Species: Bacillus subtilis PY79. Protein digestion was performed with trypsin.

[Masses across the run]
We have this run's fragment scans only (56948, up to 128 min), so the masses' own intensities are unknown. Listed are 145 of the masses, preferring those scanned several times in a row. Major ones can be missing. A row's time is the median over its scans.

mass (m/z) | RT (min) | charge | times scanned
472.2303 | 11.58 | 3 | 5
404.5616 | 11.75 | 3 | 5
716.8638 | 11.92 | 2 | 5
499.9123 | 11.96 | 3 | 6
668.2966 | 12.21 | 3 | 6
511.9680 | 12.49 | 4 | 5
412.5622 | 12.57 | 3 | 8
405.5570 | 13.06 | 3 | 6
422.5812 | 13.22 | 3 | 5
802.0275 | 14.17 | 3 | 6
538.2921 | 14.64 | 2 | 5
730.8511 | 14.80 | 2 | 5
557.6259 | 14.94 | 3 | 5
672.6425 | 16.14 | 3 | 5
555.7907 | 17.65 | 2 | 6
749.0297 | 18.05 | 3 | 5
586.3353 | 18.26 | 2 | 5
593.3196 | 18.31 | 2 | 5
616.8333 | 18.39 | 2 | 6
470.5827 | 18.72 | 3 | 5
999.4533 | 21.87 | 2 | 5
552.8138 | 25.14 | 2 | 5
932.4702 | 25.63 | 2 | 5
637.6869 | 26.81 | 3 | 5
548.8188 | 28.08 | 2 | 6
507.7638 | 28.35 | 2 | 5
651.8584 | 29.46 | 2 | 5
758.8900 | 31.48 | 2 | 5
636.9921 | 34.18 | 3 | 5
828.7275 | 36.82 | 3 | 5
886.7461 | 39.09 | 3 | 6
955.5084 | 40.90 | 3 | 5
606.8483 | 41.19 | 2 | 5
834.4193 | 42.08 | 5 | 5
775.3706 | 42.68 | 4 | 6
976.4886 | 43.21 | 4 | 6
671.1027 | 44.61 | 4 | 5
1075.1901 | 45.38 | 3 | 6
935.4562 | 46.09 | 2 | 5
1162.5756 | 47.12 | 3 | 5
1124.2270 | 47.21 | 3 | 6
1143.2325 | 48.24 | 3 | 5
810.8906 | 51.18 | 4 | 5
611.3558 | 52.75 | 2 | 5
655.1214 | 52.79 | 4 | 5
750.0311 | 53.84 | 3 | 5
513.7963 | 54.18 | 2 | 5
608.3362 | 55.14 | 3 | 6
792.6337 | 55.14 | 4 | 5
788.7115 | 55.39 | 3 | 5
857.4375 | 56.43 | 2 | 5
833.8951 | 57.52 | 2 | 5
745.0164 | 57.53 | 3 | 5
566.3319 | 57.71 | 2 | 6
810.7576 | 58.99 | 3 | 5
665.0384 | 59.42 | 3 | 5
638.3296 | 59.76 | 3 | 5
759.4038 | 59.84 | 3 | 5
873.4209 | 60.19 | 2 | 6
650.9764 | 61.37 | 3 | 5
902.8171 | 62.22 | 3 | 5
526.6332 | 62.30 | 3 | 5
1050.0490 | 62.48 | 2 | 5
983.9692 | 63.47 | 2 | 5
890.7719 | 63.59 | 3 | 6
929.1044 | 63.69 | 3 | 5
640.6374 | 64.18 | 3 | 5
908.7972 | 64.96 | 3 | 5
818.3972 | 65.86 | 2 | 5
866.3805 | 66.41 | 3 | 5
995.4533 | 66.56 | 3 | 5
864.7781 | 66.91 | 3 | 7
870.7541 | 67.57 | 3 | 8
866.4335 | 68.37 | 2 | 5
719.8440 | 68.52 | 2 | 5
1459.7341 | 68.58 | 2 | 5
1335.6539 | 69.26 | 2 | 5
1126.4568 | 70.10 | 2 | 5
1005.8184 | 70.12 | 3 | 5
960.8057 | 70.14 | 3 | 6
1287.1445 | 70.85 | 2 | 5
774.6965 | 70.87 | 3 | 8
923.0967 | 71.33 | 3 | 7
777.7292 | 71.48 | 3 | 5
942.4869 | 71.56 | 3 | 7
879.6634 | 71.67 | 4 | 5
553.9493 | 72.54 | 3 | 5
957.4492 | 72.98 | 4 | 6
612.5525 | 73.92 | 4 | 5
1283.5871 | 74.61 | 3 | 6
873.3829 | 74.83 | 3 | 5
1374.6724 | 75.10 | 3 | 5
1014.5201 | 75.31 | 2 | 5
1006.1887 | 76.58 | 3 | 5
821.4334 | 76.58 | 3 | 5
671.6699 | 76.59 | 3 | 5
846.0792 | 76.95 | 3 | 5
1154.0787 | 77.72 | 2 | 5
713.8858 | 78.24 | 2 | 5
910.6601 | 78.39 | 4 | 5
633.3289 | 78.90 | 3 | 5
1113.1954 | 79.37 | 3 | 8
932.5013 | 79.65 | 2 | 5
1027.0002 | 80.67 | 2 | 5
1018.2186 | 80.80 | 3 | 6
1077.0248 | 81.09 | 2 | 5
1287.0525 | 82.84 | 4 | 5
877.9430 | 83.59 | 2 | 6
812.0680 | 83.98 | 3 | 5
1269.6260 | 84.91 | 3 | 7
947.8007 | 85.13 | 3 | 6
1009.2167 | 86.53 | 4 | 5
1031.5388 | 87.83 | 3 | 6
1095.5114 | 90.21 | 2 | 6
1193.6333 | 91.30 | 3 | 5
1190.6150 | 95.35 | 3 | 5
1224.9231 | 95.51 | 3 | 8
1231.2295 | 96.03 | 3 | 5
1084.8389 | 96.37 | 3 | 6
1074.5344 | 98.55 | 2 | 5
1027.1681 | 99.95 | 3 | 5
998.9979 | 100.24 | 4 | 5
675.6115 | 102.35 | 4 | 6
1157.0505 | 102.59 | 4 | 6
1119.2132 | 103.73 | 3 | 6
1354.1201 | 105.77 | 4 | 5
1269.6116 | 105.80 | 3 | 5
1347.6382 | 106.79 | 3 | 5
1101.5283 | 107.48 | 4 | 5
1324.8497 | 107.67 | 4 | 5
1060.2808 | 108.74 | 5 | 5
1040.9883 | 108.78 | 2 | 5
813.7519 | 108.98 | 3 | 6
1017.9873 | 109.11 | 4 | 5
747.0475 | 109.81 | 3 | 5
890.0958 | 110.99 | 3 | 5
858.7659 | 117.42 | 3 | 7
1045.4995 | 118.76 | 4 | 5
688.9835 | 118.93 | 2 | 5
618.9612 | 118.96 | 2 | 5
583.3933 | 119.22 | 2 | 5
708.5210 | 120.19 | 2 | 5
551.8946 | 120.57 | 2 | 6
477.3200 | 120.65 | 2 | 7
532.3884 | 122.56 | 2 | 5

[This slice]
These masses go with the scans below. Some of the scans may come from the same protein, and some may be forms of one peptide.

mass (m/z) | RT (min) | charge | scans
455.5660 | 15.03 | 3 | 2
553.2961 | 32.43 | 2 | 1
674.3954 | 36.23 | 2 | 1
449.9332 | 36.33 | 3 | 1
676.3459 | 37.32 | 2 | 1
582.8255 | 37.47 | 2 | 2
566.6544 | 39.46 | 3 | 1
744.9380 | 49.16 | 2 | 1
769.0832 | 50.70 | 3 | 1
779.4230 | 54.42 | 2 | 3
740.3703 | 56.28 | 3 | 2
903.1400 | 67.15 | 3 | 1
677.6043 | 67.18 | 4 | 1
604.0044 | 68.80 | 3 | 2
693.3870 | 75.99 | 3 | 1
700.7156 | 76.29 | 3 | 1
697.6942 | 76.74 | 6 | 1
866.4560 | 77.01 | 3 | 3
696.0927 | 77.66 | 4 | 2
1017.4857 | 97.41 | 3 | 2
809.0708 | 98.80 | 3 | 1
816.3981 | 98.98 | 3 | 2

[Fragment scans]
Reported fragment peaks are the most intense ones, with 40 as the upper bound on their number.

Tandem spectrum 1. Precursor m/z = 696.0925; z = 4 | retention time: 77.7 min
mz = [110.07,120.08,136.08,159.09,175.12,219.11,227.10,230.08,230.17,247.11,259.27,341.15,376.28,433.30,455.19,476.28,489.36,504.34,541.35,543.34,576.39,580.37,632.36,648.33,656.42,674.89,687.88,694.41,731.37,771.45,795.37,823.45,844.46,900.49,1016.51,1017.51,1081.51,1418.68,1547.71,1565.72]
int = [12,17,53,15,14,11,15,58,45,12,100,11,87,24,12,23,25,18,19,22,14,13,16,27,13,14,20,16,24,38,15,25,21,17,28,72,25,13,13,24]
Annotation:
376.28,y1
230.17,whole tag
771.45,b5
543.34,b3
504.34,y2
900.49,b6
120.08,Imm-F
159.09,Imm-W
656.42,b4
Best candidate: (+229.16)-IAELDEQM(+15.99)ADPEFWNDQQK(+229.16)
Estimated confidence: strong, 90%
From: Peptide chain release factor 2 (prfB, P28367)

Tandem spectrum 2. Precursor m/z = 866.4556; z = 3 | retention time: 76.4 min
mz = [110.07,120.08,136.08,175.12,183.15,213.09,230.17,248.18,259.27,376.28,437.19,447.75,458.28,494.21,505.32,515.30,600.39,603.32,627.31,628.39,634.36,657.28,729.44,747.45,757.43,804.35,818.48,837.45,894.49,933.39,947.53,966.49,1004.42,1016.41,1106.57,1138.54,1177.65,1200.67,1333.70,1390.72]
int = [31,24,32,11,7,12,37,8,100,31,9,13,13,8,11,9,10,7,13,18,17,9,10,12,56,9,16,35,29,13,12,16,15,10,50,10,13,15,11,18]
Annotation:
757.43,b5
1106.57,b8
230.17,whole tag
376.28,y1
110.07,Imm-H
894.49,b6
628.39,b4
1390.72,b11
634.36,y3
818.48,y5
1200.67,y9-CH4SO
447.75,b6++
458.28,b2
747.45,y4
947.53,y6
213.09,int(PD)
1333.70,b10
505.32,y2
600.39,a4
729.44,y4-H2O
515.30,b3
603.32,b9++
Best candidate: (+229.16)-LDGIEHPDVQGM(+15.99)IEAIEEK(+229.16)
Estimated confidence: very strong, 99%
From: 4-diphosphocytidyl-2-C-methyl-D-erythritol kinase (ispE, P37550)

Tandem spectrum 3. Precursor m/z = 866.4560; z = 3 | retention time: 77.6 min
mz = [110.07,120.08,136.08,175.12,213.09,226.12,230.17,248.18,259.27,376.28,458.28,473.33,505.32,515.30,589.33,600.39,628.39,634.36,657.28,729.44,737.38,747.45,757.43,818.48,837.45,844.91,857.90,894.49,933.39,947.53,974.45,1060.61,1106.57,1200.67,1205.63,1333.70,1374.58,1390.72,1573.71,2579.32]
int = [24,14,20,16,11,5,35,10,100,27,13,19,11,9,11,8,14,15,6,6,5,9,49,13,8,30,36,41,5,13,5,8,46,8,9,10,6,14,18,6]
Same precursor as scan 2. Recurring here: that scan's b10, b11, y1, y2, y3, y4, y5 and y6.
Annotation:
757.43,b5
1106.57,b8
894.49,b6
230.17,whole tag
376.28,y1
110.07,Imm-H
634.36,y3
1390.72,b11
628.39,b4
458.28,b2
947.53,y6
818.48,y5
213.09,int(PD)
505.32,y2
1333.70,b10
515.30,b3
1205.63,b9
747.45,y4
1200.67,y9-CH4SO
600.39,a4
1060.61,y7
729.44,y4-H2O
Best candidate: (+229.16)-LDGIEHPDVQGM(+15.99)IEAIEEK(+229.16)
Estimated confidence: very strong, 99%
From: 4-diphosphocytidyl-2-C-methyl-D-erythritol kinase (ispE, P37550)

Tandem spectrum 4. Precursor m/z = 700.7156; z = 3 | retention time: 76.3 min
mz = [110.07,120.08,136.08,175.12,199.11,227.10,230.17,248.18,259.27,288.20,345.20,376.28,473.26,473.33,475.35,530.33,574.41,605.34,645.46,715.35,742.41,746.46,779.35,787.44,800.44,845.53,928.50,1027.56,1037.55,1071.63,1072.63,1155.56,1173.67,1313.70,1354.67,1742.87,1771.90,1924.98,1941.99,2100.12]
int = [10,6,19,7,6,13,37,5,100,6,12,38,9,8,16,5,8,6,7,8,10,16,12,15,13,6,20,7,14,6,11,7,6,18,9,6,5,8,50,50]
Annotation:
2100.12,precursor
376.28,y1
230.17,whole tag
136.08,Imm-Y
1313.70,y10
746.46,y5
787.44,b5
1037.55,y8
1354.67,b10
1771.90,y14
Best candidate: (+229.16)-VETLDYLPGDEAGIK(+229.16), carrying a sodium ion in place of a proton (+21.982 Da) at an undetermined site
Estimated confidence: weak, 40%
Alternatives: none of these (weak, 60%)
From: Peptide chain release factor 2 (prfB, P28367), if the peptide is right

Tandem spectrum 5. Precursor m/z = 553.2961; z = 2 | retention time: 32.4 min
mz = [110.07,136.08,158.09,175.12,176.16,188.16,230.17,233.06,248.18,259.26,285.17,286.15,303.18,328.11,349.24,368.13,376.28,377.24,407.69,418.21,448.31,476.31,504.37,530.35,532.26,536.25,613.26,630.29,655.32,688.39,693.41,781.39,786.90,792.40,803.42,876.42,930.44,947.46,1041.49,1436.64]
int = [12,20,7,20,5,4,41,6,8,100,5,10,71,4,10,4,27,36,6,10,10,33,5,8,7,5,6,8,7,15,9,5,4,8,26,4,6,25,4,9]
Annotation:
303.18,y2
230.17,whole tag
377.24,b1
476.31,b2
803.42,b5
175.12,y1
688.39,b4
448.31,a2
349.24,a1
418.21,y3
286.15,y2-NH3
630.29,y5
158.09,y1-NH3
613.26,y5-NH3
285.17,y2-H2O
328.11,int(PDD)
Best candidate: (+229.16)-FVPDDQR
Estimated confidence: very strong, 99%
From: 4-diphosphocytidyl-2-C-methyl-D-erythritol kinase (ispE, P37550)

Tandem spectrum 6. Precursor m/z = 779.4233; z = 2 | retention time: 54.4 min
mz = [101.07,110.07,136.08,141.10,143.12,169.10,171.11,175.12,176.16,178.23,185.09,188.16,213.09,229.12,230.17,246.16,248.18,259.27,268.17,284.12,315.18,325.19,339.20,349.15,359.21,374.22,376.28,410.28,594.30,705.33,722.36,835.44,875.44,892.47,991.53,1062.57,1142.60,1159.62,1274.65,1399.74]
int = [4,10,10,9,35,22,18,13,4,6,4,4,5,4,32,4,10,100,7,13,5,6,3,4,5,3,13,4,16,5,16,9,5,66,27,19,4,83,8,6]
Annotation:
1159.62,y11
892.47,y8
143.12,a2
991.53,y9
169.10,int(PA)
1062.57,y10
171.11,b2
594.30,y5
722.36,y6
175.12,y1
284.12,int(DPA)
136.08,Imm-Y
141.10,int(PA-CO)
835.44,y7
1274.65,y12
268.17,int(PAV)
325.19,int(PAVG)
213.09,int(DP)
875.44,y8-NH3
705.33,y6-NH3
101.07,Imm-Q
349.15,int(QGY)
1142.60,y11-NH3
229.12,int(ID)
185.09,int(DP-CO)
246.16,y2
374.22,y3
Best candidate: AVIDPAVGLQGYQAR
Estimated confidence: very strong, 99%
From: Succinate--CoA ligase [ADP-forming] subunit beta (sucC, P80886)

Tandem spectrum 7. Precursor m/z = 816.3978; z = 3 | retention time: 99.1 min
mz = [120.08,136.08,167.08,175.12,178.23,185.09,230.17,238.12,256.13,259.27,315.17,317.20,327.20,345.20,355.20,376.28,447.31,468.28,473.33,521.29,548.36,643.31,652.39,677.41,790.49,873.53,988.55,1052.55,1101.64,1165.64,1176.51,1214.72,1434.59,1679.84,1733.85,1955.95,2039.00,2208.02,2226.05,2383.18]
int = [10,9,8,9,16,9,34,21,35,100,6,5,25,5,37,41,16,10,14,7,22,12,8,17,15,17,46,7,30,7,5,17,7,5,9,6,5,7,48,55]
Annotation:
376.28,y1
230.17,whole tag
120.08,Imm-F
652.39,y3
1434.59,b10-CH4SO
1955.95,y14
345.20,b1
2039.00,y15-CH4SO
1679.84,y12
317.20,a1
Best candidate: (+229.16)-DM(+15.99)FESFTDEEIAIFEK(+229.16) and a sodium ion in place of a proton (+21.982 Da), position not fixed by the fragments
Estimated confidence: very weak, 25%
Alternatives: none of these (moderate, 75%)
From: Uncharacterized HTH-type transcriptional regulator YsmB (ysmB, P97247), if the peptide is right

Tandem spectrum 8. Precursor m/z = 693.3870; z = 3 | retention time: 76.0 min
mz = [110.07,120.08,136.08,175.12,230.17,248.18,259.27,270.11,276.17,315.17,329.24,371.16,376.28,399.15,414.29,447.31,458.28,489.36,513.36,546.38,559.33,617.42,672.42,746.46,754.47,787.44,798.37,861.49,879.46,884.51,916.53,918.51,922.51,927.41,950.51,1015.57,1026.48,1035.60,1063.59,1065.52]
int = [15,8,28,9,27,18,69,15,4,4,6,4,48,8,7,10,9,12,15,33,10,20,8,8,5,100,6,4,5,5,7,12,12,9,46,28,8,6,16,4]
Annotation:
787.44,b5
376.28,y1
950.51,b6
546.38,y3
136.08,Imm-Y
1015.57,y8
230.17,whole tag
617.42,y4
1063.59,b7
270.11,int(PGD)
922.51,a6
489.36,y2
918.51,y7
559.33,b3
458.28,b2
746.46,y5
672.42,b4
399.15,int(PGDE)
329.24,b1
1035.60,a7
861.49,y6
Best candidate: (+229.16)-VETLDYLPGDEAGIK(+229.16)
Estimated confidence: very strong, 99%
From: Peptide chain release factor 2 (prfB, P28367)

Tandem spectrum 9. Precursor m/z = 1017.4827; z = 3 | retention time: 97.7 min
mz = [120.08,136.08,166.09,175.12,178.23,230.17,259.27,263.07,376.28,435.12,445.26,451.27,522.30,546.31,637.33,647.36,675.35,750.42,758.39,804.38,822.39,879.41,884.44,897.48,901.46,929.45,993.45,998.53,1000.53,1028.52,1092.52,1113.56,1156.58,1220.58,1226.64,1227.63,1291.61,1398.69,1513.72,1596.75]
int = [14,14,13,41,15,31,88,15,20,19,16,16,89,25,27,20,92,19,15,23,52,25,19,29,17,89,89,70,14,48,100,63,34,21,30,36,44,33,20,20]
Annotation:
1092.52,b8
675.35,b4
993.45,b7
522.30,y4
929.45,b7-CH4SO
998.53,y8
1113.56,y9
822.39,b5
1028.52,b8-CH4SO
1291.61,b10
175.12,y1
1156.58,b9-CH4SO
1398.69,y12
230.17,whole tag
1226.64,y10
897.48,y7
637.33,y5
546.31,b3
879.41,b6
804.38,b5-H2O
1220.58,b9
1596.75,y14-CH4SO
1513.72,y13
647.36,a4
435.12,int(M(+15.99)DGD)
750.42,y6
451.27,y3
445.26,b2
263.07,int(M(+15.99)D)
758.39,b5-CH4SO
136.08,Imm-Y
120.08,Imm-F
Best candidate: (+229.16)-TNTEM(+15.99)GNVQAVM(+15.99)DGDIDTFIDAYLR
Estimated confidence: very strong, 99%
From: Peptide chain release factor 2 (prfB, P28367)

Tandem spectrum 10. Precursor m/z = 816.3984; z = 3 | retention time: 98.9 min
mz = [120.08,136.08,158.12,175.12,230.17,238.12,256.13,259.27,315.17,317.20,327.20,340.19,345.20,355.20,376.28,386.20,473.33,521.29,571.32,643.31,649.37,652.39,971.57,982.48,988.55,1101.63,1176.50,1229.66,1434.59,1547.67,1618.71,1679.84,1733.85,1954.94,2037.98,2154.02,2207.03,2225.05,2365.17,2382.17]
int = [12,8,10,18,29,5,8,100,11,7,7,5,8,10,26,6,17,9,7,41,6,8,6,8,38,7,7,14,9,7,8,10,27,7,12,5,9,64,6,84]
Annotation:
230.17,whole tag
376.28,y1
1229.66,y8
120.08,Imm-F
1679.84,y12
1434.59,b10-CH4SO
652.39,y3
1618.71,b12-CH4SO
345.20,b1
317.20,a1
1547.67,b11-CH4SO
Best candidate: (+229.16)-DM(+15.99)FESFTDEEIAIFEK(+229.16), carrying a sodium ion in place of a proton (+21.982 Da) at an undetermined site
Estimated confidence: very weak, 25%
Alternatives: none of these (moderate, 75%)
From: Uncharacterized HTH-type transcriptional regulator YsmB (ysmB, P97247), if the peptide is right

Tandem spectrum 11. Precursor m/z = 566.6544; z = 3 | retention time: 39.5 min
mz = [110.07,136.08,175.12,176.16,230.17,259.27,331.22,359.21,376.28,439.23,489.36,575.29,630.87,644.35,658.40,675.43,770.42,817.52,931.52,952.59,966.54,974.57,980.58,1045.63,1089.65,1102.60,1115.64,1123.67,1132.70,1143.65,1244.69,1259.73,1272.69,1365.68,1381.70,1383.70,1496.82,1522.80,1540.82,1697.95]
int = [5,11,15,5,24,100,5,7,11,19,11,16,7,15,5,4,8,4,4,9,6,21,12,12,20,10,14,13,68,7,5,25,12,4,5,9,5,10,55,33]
Annotation:
1697.95,precursor
1259.73,b7
230.17,whole tag
439.23,y3
575.29,b3
175.12,y1
1123.67,y7
1045.63,b5
136.08,Imm-Y
331.22,b1
Best candidate: (+229.16)-TEDIK(+229.16)VDTYR
Estimated confidence: very strong, 99%
From: Peptide chain release factor 2 (prfB, P28367)
Looks chimeric with: (+229.16)-EK(+229.16)TYYEVTM(+15.99)EEC(+57.02)THQLHR (5+, m/z 566.48): b3 817.52, b4 980.58, b5 1143.65, b6 1272.69

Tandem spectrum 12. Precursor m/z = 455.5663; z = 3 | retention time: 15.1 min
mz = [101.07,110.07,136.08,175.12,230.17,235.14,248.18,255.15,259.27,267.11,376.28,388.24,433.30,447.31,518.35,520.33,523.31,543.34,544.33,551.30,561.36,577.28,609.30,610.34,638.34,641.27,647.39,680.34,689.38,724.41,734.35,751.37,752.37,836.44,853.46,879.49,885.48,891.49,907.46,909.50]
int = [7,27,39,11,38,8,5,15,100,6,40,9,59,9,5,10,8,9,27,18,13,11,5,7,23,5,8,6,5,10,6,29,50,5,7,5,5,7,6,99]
Annotation:
433.30,y2
376.28,y1
136.08,Imm-Y
230.17,whole tag
110.07,Imm-H
544.33,y3-NH3
561.36,y3
724.41,y4
543.34,y3-H2O
853.46,y5
101.07,Imm-Q
641.27,b5
836.44,y5-NH3
Best candidate: M(+15.99)NIHEYQGK(+229.16)
Estimated confidence: very strong, 99%
From: Succinate--CoA ligase [ADP-forming] subunit beta (sucC, P80886)

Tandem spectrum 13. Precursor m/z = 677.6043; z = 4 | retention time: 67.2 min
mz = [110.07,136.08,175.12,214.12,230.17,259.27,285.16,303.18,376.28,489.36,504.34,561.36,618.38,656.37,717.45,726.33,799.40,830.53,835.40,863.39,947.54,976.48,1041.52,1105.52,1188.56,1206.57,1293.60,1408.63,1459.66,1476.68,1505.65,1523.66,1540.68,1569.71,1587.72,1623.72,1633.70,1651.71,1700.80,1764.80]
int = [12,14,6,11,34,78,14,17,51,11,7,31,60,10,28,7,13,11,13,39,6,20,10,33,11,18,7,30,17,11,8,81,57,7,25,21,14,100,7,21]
Annotation:
1651.71,b12
1523.66,b11
618.38,y4
376.28,y1
863.39,b5
230.17,whole tag
1105.52,b7
561.36,y3
1408.63,b10
717.45,y5
1587.72,b12-CH4SO
1623.72,a12
1764.80,b13
976.48,b6
1206.57,b8
1459.66,b11-CH4SO
1633.70,b12-H2O
136.08,Imm-Y
799.40,b5-CH4SO
835.40,a5
110.07,Imm-H
830.53,y6
214.12,int(VGG)
1188.56,b8-H2O
1041.52,b7-CH4SO
1505.65,b11-H2O
726.33,b4
504.34,y2
1700.80,b13-CH4SO
1293.60,b9
Best candidate: (+229.16)-EM(+15.99)GYHIETSDDQLLIVGGQK(+229.16)
Estimated confidence: very strong, 99%
From: UDP-N-acetylglucosamine 1-carboxyvinyltransferase 2 (murAB, P19670)

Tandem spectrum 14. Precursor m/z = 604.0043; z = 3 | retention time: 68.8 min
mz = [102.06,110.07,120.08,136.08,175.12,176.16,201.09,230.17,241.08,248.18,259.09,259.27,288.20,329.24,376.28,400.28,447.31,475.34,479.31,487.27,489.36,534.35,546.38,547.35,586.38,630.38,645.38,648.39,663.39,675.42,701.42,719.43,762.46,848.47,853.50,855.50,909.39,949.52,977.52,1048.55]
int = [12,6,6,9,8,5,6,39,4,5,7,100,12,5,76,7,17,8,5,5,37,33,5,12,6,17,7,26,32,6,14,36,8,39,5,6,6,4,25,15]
Annotation:
376.28,y1
230.17,whole tag
848.47,b6
719.43,b5
534.35,y3
663.39,y4
648.39,b4
977.52,b7
447.31,y2
630.38,b4-H2O
1048.55,b8
701.42,b5-H2O
102.06,Imm-E
547.35,b3
762.46,y5
645.38,y4-H2O
400.28,b2
259.09,int(EE)
201.09,int(AE)
120.08,Imm-F
329.24,b1
241.08,int(EE-H2O)
949.52,a7
Best candidate: (+229.16)-VAFTAEEAVESAK(+229.16)
Estimated confidence: very strong, 99%
From: Succinate--CoA ligase [ADP-forming] subunit beta (sucC, P80886)

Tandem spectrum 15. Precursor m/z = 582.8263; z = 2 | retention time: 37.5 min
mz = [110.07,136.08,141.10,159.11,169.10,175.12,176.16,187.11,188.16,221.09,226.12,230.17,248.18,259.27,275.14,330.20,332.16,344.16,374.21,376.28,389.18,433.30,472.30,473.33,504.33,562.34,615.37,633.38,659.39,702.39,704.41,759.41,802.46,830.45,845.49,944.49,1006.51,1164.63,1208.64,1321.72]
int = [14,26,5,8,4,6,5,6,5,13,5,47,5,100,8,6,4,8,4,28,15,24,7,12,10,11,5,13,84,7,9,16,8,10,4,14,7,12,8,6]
Annotation:
659.39,y4
230.17,whole tag
376.28,y1
136.08,Imm-Y
433.30,y2
389.18,b4-H2O
221.09,b2
562.34,y3
330.20,y4++
845.49,y6
Best candidate: YGVSVPEGK(+229.16)
Estimated confidence: very strong, 99%
From: Succinate--CoA ligase [ADP-forming] subunit beta (sucC, P80886)

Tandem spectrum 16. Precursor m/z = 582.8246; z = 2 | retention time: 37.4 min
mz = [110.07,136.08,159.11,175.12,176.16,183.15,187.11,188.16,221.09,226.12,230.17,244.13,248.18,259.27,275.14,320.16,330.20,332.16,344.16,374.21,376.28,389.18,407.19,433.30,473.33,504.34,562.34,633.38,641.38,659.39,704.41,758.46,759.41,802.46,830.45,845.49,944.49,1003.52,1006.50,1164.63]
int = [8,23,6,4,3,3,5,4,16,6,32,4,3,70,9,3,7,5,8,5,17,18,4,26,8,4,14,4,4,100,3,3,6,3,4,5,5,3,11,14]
Same precursor as scan 15 and at about the same time. Shared peaks include that scan's b2, y1, y2, y3, y4, y4++ and y6.
Annotation:
659.39,y4
230.17,whole tag
433.30,y2
136.08,Imm-Y
389.18,b4-H2O
376.28,y1
221.09,b2
562.34,y3
330.20,y4++
159.11,int(VS-CO)
226.12,int(GVS-H2O)
845.49,y6
187.11,int(VS)
407.19,b4
244.13,int(GVS)
641.38,y4-H2O
320.16,b3
758.46,y5
Best candidate: YGVSVPEGK(+229.16)
Estimated confidence: very strong, 99%
From: Succinate--CoA ligase [ADP-forming] subunit beta (sucC, P80886)

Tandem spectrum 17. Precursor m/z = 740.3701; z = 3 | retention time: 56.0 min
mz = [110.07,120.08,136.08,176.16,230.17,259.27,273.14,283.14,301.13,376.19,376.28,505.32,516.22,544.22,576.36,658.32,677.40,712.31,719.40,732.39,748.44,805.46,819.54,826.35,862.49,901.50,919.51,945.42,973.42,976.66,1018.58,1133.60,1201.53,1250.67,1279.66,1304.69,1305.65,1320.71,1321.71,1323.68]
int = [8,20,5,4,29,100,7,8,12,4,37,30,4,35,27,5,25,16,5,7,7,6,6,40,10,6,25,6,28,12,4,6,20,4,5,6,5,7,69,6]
Annotation:
826.35,b8
376.28,y1
544.22,b5
505.32,y2
230.17,whole tag
973.42,b9
576.36,y3
677.40,y4
919.51,y8
1201.53,b11
120.08,Imm-F
712.31,b7
301.13,b2
862.49,y7
110.07,Imm-H
283.14,int(PAN)
273.14,a2
748.44,y5
805.46,y6
901.50,y8-H2O
945.42,a9
1133.60,y10
658.32,int(PANFLD)
136.08,Imm-Y
516.22,a5
376.19,int(FLD)
1018.58,y9
Best candidate: HYGGEPANFLDVGGGATAEK(+229.16)
Estimated confidence: very strong, 99%
From: Succinate--CoA ligase [ADP-forming] subunit beta (sucC, P80886)

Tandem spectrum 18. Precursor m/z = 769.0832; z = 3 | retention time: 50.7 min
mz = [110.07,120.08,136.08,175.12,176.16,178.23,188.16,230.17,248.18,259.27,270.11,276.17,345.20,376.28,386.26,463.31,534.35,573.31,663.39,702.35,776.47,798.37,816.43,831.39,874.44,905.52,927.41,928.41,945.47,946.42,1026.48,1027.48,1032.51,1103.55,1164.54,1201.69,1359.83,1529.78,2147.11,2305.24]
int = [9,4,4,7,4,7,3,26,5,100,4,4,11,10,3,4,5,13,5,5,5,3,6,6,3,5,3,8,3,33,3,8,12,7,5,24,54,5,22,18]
Annotation:
1359.83,y8
946.42,b6
230.17,whole tag
2305.24,precursor
573.31,b3
345.20,b1
376.28,y1
928.41,b6-H2O
831.39,b5
534.35,y3
776.47,y5
702.35,b4
663.39,y4
1529.78,b9
905.52,y6
463.31,y2
Best candidate: (+229.16)-DLDEEDPK(+229.16)EIEASK(+229.16)
Estimated confidence: very strong, 99%
From: Succinate--CoA ligase [ADP-forming] subunit beta (sucC, P80886)

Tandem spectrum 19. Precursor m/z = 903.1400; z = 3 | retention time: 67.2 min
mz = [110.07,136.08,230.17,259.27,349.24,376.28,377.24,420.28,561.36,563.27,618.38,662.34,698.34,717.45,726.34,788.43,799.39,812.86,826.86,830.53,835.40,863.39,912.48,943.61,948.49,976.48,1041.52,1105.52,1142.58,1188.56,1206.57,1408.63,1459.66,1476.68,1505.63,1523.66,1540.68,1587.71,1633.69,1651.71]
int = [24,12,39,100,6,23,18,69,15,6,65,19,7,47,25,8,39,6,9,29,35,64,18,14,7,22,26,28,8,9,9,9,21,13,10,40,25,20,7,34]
Same neutral mass as scan 13, at another charge and at about the same time. Recurring here: scan 13's b10, b11, b12, y1, y3, y4, y5 and y6.
Annotation:
618.38,y4
863.39,b5
717.45,y5
1523.66,b11
799.39,b5-CH4SO
230.17,whole tag
835.40,a5
1651.71,b12
830.53,y6
1105.52,b7
1041.52,b7-CH4SO
726.34,b4
110.07,Imm-H
376.28,y1
976.48,b6
1459.66,b11-CH4SO
1587.71,b12-CH4SO
662.34,b4-CH4SO
912.48,b6-CH4SO
561.36,y3
943.61,y7
136.08,Imm-Y
1505.63,b11-H2O
1206.57,b8
1408.63,b10
1188.56,b8-H2O
1142.58,b8-CH4SO
948.49,a6
698.34,a4
1633.69,b12-H2O
563.27,b3
Best candidate: (+229.16)-EM(+15.99)GYHIETSDDQLLIVGGQK(+229.16)
Estimated confidence: very strong, 99%
From: UDP-N-acetylglucosamine 1-carboxyvinyltransferase 2 (murAB, P19670)

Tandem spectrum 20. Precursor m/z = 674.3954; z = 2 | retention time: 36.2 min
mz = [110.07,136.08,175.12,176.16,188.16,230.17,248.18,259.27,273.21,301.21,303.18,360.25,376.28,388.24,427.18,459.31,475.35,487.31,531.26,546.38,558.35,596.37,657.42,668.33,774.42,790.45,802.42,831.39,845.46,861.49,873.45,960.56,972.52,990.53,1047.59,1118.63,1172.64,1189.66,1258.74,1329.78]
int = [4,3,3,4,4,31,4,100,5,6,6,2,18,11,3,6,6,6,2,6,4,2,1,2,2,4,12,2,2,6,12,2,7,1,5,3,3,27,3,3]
Annotation:
230.17,whole tag
376.28,y1
802.42,b6
873.45,b7
388.24,b2
972.52,b8
301.21,b1
861.49,y6
475.35,y2
487.31,b3
459.31,a3
546.38,y3
273.21,a1
1047.59,y8
790.45,y5
558.35,b4
360.25,a2
774.42,a6
845.46,a7
960.56,y7
657.42,y4-H2O
Best candidate: (+229.16)-ASVADEAVK(+229.16)
Estimated confidence: very strong, 99%
From: Dihydropteroate synthase (sul, P28822)

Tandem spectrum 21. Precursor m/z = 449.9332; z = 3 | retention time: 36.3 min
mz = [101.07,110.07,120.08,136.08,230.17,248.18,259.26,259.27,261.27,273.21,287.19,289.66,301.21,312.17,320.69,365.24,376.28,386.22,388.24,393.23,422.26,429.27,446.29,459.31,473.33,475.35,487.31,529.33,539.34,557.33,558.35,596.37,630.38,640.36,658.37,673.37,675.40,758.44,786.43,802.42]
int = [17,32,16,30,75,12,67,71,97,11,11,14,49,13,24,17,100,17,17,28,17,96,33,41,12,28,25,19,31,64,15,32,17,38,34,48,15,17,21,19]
The same neutral mass as scan 20, in a different charge state and at about the same time. The peaks in common include scan 20's b1, b2, b3, b4, b6, y1 and y2.
Annotation:
376.28,y1
230.17,whole tag
301.21,b1
673.37,b5
459.31,a3
475.35,y2
487.31,b3
802.42,b6
388.24,b2
558.35,b4
273.21,a1
Best candidate: (+229.16)-ASVADEAVK(+229.16)
Estimated confidence: very strong, 99%
From: Dihydropteroate synthase (sul, P28822)

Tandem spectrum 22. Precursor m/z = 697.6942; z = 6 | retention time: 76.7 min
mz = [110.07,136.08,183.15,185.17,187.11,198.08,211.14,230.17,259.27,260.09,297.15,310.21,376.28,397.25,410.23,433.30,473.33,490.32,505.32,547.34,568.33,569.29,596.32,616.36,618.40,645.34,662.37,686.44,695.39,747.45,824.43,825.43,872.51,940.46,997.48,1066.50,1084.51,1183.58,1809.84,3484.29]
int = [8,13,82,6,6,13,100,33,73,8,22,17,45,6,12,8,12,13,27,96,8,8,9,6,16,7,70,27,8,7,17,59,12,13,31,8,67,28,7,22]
Annotation:
376.28,y1
230.17,whole tag
505.32,y2
618.40,y3
940.46,b6
110.07,Imm-H
747.45,y4
Best candidate: (+229.16)-LN(+0.98)ESHEELQM(+15.99)THDLLK(+229.16)EEPDTDLQLELEK(+229.16)
Estimated confidence: weak, 55%
Alternatives: none of these (weak, 45%)
From: Peptide chain release factor 2 (prfB, P28367), if the peptide is right

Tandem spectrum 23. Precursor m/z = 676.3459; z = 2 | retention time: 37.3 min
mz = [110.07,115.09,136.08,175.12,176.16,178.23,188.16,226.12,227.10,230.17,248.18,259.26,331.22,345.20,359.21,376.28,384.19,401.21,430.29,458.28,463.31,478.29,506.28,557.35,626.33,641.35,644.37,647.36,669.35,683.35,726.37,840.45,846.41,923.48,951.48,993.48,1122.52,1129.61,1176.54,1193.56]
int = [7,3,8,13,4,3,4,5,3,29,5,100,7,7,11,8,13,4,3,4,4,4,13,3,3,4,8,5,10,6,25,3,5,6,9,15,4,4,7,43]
Annotation:
230.17,whole tag
726.37,b4
993.48,y8
175.12,y1
506.28,b2
384.19,y3-NH3
359.21,b1
669.35,b3
951.48,b6
136.08,Imm-Y
331.22,a1
683.35,y6
923.48,a6
846.41,y7
641.35,a3
401.21,y3
478.29,a2
626.33,y5
Best candidate: (+229.16)-EFYGPQPER
Estimated confidence: very strong, 99%
From: Putative aldehyde dehydrogenase YwdH (ywdH, P39616)

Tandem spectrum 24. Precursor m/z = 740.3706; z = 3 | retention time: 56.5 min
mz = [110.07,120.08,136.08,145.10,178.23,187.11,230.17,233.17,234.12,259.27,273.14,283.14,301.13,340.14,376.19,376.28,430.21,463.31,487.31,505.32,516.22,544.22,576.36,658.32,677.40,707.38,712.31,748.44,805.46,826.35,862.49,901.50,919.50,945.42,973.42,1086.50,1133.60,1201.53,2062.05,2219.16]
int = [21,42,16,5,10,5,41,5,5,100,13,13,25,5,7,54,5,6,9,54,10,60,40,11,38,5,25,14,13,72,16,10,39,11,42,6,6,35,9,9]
The same precursor as scan 17. Shared peaks include that scan's y2, y3, y4, y5, y6, y7, y8 and y10.
Annotation:
826.35,b8
544.22,b5
376.28,y1
505.32,y2
120.08,Imm-F
973.42,b9
230.17,whole tag
576.36,y3
919.50,y8
677.40,y4
1201.53,b11
712.31,b7
301.13,b2
110.07,Imm-H
136.08,Imm-Y
862.49,y7
748.44,y5
273.14,a2
283.14,int(PAN)
805.46,y6
945.42,a9
658.32,int(PANFLD)
901.50,y8-H2O
516.22,a5
487.31,y2-H2O
376.19,int(FLD)
1086.50,b10
1133.60,y10
430.21,int(PANF)
340.14,b3-H2O
Best candidate: HYGGEPANFLDVGGGATAEK(+229.16)
Estimated confidence: very strong, 99%
From: Succinate--CoA ligase [ADP-forming] subunit beta (sucC, P80886)

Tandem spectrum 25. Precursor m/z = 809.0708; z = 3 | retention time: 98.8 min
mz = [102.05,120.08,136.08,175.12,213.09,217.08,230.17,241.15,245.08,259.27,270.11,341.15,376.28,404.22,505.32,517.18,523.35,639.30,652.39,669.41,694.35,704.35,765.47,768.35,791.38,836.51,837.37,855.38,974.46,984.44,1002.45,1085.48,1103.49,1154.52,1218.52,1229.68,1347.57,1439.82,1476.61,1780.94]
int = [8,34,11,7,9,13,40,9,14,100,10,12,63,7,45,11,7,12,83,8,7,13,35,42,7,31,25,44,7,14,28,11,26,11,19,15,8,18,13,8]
Annotation:
652.39,y3
376.28,y1
505.32,y2
855.38,b5
768.35,b4
230.17,whole tag
765.47,y4
120.08,Imm-F
836.51,y5
1002.45,b6
1103.49,b7
837.37,b5-H2O
1218.52,b8
245.08,int(DE)
984.44,b6-H2O
704.35,b4-CH4SO
1476.61,b10
217.08,int(ES)
639.30,b3
1085.48,b7-H2O
1154.52,b8-CH4SO
1347.57,b9
102.05,Imm-E
974.46,a6
791.38,b5-CH4SO
Best candidate: (+229.16)-DM(+15.99)FESFTDEEIAIFEK(+229.16)
Estimated confidence: very strong, 99%
From: Uncharacterized HTH-type transcriptional regulator YsmB (ysmB, P97247)

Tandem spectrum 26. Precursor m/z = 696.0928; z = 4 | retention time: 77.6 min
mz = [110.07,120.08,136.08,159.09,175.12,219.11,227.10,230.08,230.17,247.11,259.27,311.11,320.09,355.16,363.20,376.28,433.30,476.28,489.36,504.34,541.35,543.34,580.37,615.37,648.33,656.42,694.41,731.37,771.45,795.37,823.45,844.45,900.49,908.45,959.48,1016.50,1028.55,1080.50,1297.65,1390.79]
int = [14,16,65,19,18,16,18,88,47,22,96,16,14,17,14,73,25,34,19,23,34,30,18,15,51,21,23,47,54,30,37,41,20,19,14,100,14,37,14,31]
Same precursor as scan 1 and at about the same time. Recurring here: scan 1's b3, b4, b5, b6, y1 and y2.
Annotation:
376.28,y1
771.45,b5
230.17,whole tag
543.34,b3
504.34,y2
656.42,b4
900.49,b6
159.09,Imm-W
120.08,Imm-F
615.37,y3-NH3
1297.65,b10-CH4SO
1028.55,b7
Best candidate: (+229.16)-IAELDEQM(+15.99)ADPEFWNDQQK(+229.16)
Estimated confidence: strong, 90%
From: Peptide chain release factor 2 (prfB, P28367)

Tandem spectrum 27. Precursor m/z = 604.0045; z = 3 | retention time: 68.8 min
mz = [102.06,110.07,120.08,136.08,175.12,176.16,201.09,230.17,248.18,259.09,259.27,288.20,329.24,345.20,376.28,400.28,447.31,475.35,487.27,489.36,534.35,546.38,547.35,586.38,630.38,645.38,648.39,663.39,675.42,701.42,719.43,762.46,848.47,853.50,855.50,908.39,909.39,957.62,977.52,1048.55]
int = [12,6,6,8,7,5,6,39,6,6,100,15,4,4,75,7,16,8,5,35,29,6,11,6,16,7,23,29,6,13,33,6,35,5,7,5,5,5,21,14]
The same precursor as scan 14 and at about the same time. Shared peaks include scan 14's b6, b7, b8, y1, y2, y3, y4 and y5.
Annotation:
376.28,y1
230.17,whole tag
848.47,b6
719.43,b5
534.35,y3
663.39,y4
648.39,b4
977.52,b7
447.31,y2
630.38,b4-H2O
1048.55,b8
701.42,b5-H2O
102.06,Imm-E
547.35,b3
400.28,b2
645.38,y4-H2O
762.46,y5
201.09,int(AE)
259.09,int(EE)
120.08,Imm-F
329.24,b1
Best candidate: (+229.16)-VAFTAEEAVESAK(+229.16)
Estimated confidence: very strong, 99%
From: Succinate--CoA ligase [ADP-forming] subunit beta (sucC, P80886)

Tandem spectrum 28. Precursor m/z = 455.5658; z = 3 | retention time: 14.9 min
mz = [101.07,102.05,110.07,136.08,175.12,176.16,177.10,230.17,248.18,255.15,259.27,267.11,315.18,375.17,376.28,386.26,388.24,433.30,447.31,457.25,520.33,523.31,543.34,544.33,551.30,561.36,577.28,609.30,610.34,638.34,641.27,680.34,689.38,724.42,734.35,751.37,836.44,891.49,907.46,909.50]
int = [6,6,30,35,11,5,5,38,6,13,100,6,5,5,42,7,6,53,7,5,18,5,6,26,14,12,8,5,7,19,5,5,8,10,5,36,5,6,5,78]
The same precursor as scan 12 and at about the same time. Shared peaks include that scan's b5, y1, y2, y3 and y4.
Annotation:
433.30,y2
376.28,y1
230.17,whole tag
136.08,Imm-Y
110.07,Imm-H
544.33,y3-NH3
561.36,y3
724.42,y4
101.07,Imm-Q
102.05,Imm-E
641.27,b5
836.44,y5-NH3
375.17,b3
Best candidate: M(+15.99)NIHEYQGK(+229.16)
Estimated confidence: very strong, 99%
From: Succinate--CoA ligase [ADP-forming] subunit beta (sucC, P80886)

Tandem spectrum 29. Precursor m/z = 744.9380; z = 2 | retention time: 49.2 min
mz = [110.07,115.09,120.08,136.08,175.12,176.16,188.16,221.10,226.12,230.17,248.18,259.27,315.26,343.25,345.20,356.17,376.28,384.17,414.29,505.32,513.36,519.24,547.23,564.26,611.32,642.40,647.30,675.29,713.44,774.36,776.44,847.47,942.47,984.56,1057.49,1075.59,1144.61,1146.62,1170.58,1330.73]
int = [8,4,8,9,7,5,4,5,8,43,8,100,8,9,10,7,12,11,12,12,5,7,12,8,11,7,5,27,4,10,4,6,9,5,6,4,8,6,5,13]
Annotation:
230.17,whole tag
376.28,y1
505.32,y2
414.29,b2
343.25,b1
315.26,a1
642.40,b4
1146.62,y9
847.47,y6
513.36,b3
984.56,b8
713.44,b5
1075.59,y8
776.44,y5
Best candidate: (+229.16)-IAVEAGVDEK(+229.16)
Estimated confidence: very strong, 99%
From: Dihydropteroate synthase (sul, P28822)

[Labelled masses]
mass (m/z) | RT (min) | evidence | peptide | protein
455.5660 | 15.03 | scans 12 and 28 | M(+15.99)NIHEYQGK(+229.16) | sucC
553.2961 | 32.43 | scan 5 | (+229.16)-FVPDDQR | ispE
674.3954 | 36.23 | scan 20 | (+229.16)-ASVADEAVK(+229.16) | sul
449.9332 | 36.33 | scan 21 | (+229.16)-ASVADEAVK(+229.16) | sul
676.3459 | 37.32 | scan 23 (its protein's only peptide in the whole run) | (+229.16)-EFYGPQPER | ywdH (rests on one peptide)
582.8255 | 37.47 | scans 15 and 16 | YGVSVPEGK(+229.16) | sucC
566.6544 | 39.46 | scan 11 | (+229.16)-TEDIK(+229.16)VDTYR | prfB
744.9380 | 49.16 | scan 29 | (+229.16)-IAVEAGVDEK(+229.16) | sul
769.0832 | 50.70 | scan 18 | (+229.16)-DLDEEDPK(+229.16)EIEASK(+229.16) | sucC
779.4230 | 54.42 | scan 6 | AVIDPAVGLQGYQAR | sucC
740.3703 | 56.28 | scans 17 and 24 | HYGGEPANFLDVGGGATAEK(+229.16) | sucC
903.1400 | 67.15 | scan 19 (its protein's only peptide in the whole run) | (+229.16)-EM(+15.99)GYHIETSDDQLLIVGGQK(+229.16) | murAB (rests on one peptide)
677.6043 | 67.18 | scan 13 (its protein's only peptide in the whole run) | (+229.16)-EM(+15.99)GYHIETSDDQLLIVGGQK(+229.16) | murAB (rests on one peptide)
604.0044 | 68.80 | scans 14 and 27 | (+229.16)-VAFTAEEAVESAK(+229.16) | sucC
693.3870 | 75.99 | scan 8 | (+229.16)-VETLDYLPGDEAGIK(+229.16) | prfB
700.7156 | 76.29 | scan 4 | (+229.16)-VETLDYLPGDEAGIK(+229.16) plus a sodium ion in place of a proton (+21.982 Da), site not determined (only a guess) | prfB, if the peptide is right
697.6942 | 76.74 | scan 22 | (+229.16)-LN(+0.98)ESHEELQM(+15.99)THDLLK(+229.16)EEPDTDLQLELEK(+229.16) (uncertain) | prfB, if the peptide is right
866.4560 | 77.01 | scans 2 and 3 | (+229.16)-LDGIEHPDVQGM(+15.99)IEAIEEK(+229.16) | ispE
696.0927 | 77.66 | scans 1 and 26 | (+229.16)-IAELDEQM(+15.99)ADPEFWNDQQK(+229.16) | prfB
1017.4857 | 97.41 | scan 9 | (+229.16)-TNTEM(+15.99)GNVQAVM(+15.99)DGDIDTFIDAYLR | prfB
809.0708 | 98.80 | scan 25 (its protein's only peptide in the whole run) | (+229.16)-DM(+15.99)FESFTDEEIAIFEK(+229.16) | ysmB (rests on one peptide)
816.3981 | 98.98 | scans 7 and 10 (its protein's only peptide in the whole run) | (+229.16)-DM(+15.99)FESFTDEEIAIFEK(+229.16) and a sodium ion in place of a proton (+21.982 Da), position not fixed by the fragments (only a guess) | ysmB, if the peptide is right (rests on one peptide)

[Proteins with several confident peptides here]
- Scans 1, 8, 9, 11 and 26: 4 peptides of Peptide chain release factor 2 (prfB, P28367). These scans cover residues 33-51, 162-176, 235-244 and 338-362 of its 366 residues. Scans 4 and 22 may belong here too.
- Scans 2, 3 and 5: 2 peptides of 4-diphosphocytidyl-2-C-methyl-D-erythritol kinase (ispE, P37550). These scans cover residues 59-65 and 186-204 of its 289 residues.
- Scans 6, 12, 14, 15, 16, 17, 18, 24, 27 and 28: 6 peptides of Succinate--CoA ligase [ADP-forming] subunit beta (sucC, P80886). These scans cover residues 1-9, 15-36, 147-161, 234-247 and 278-297 of its 385 residues.
- Scans 20, 21 and 29: 2 peptides of Dihydropteroate synthase (sul, P28822). These scans cover residues 110-118 and 175-184 of its 285 residues.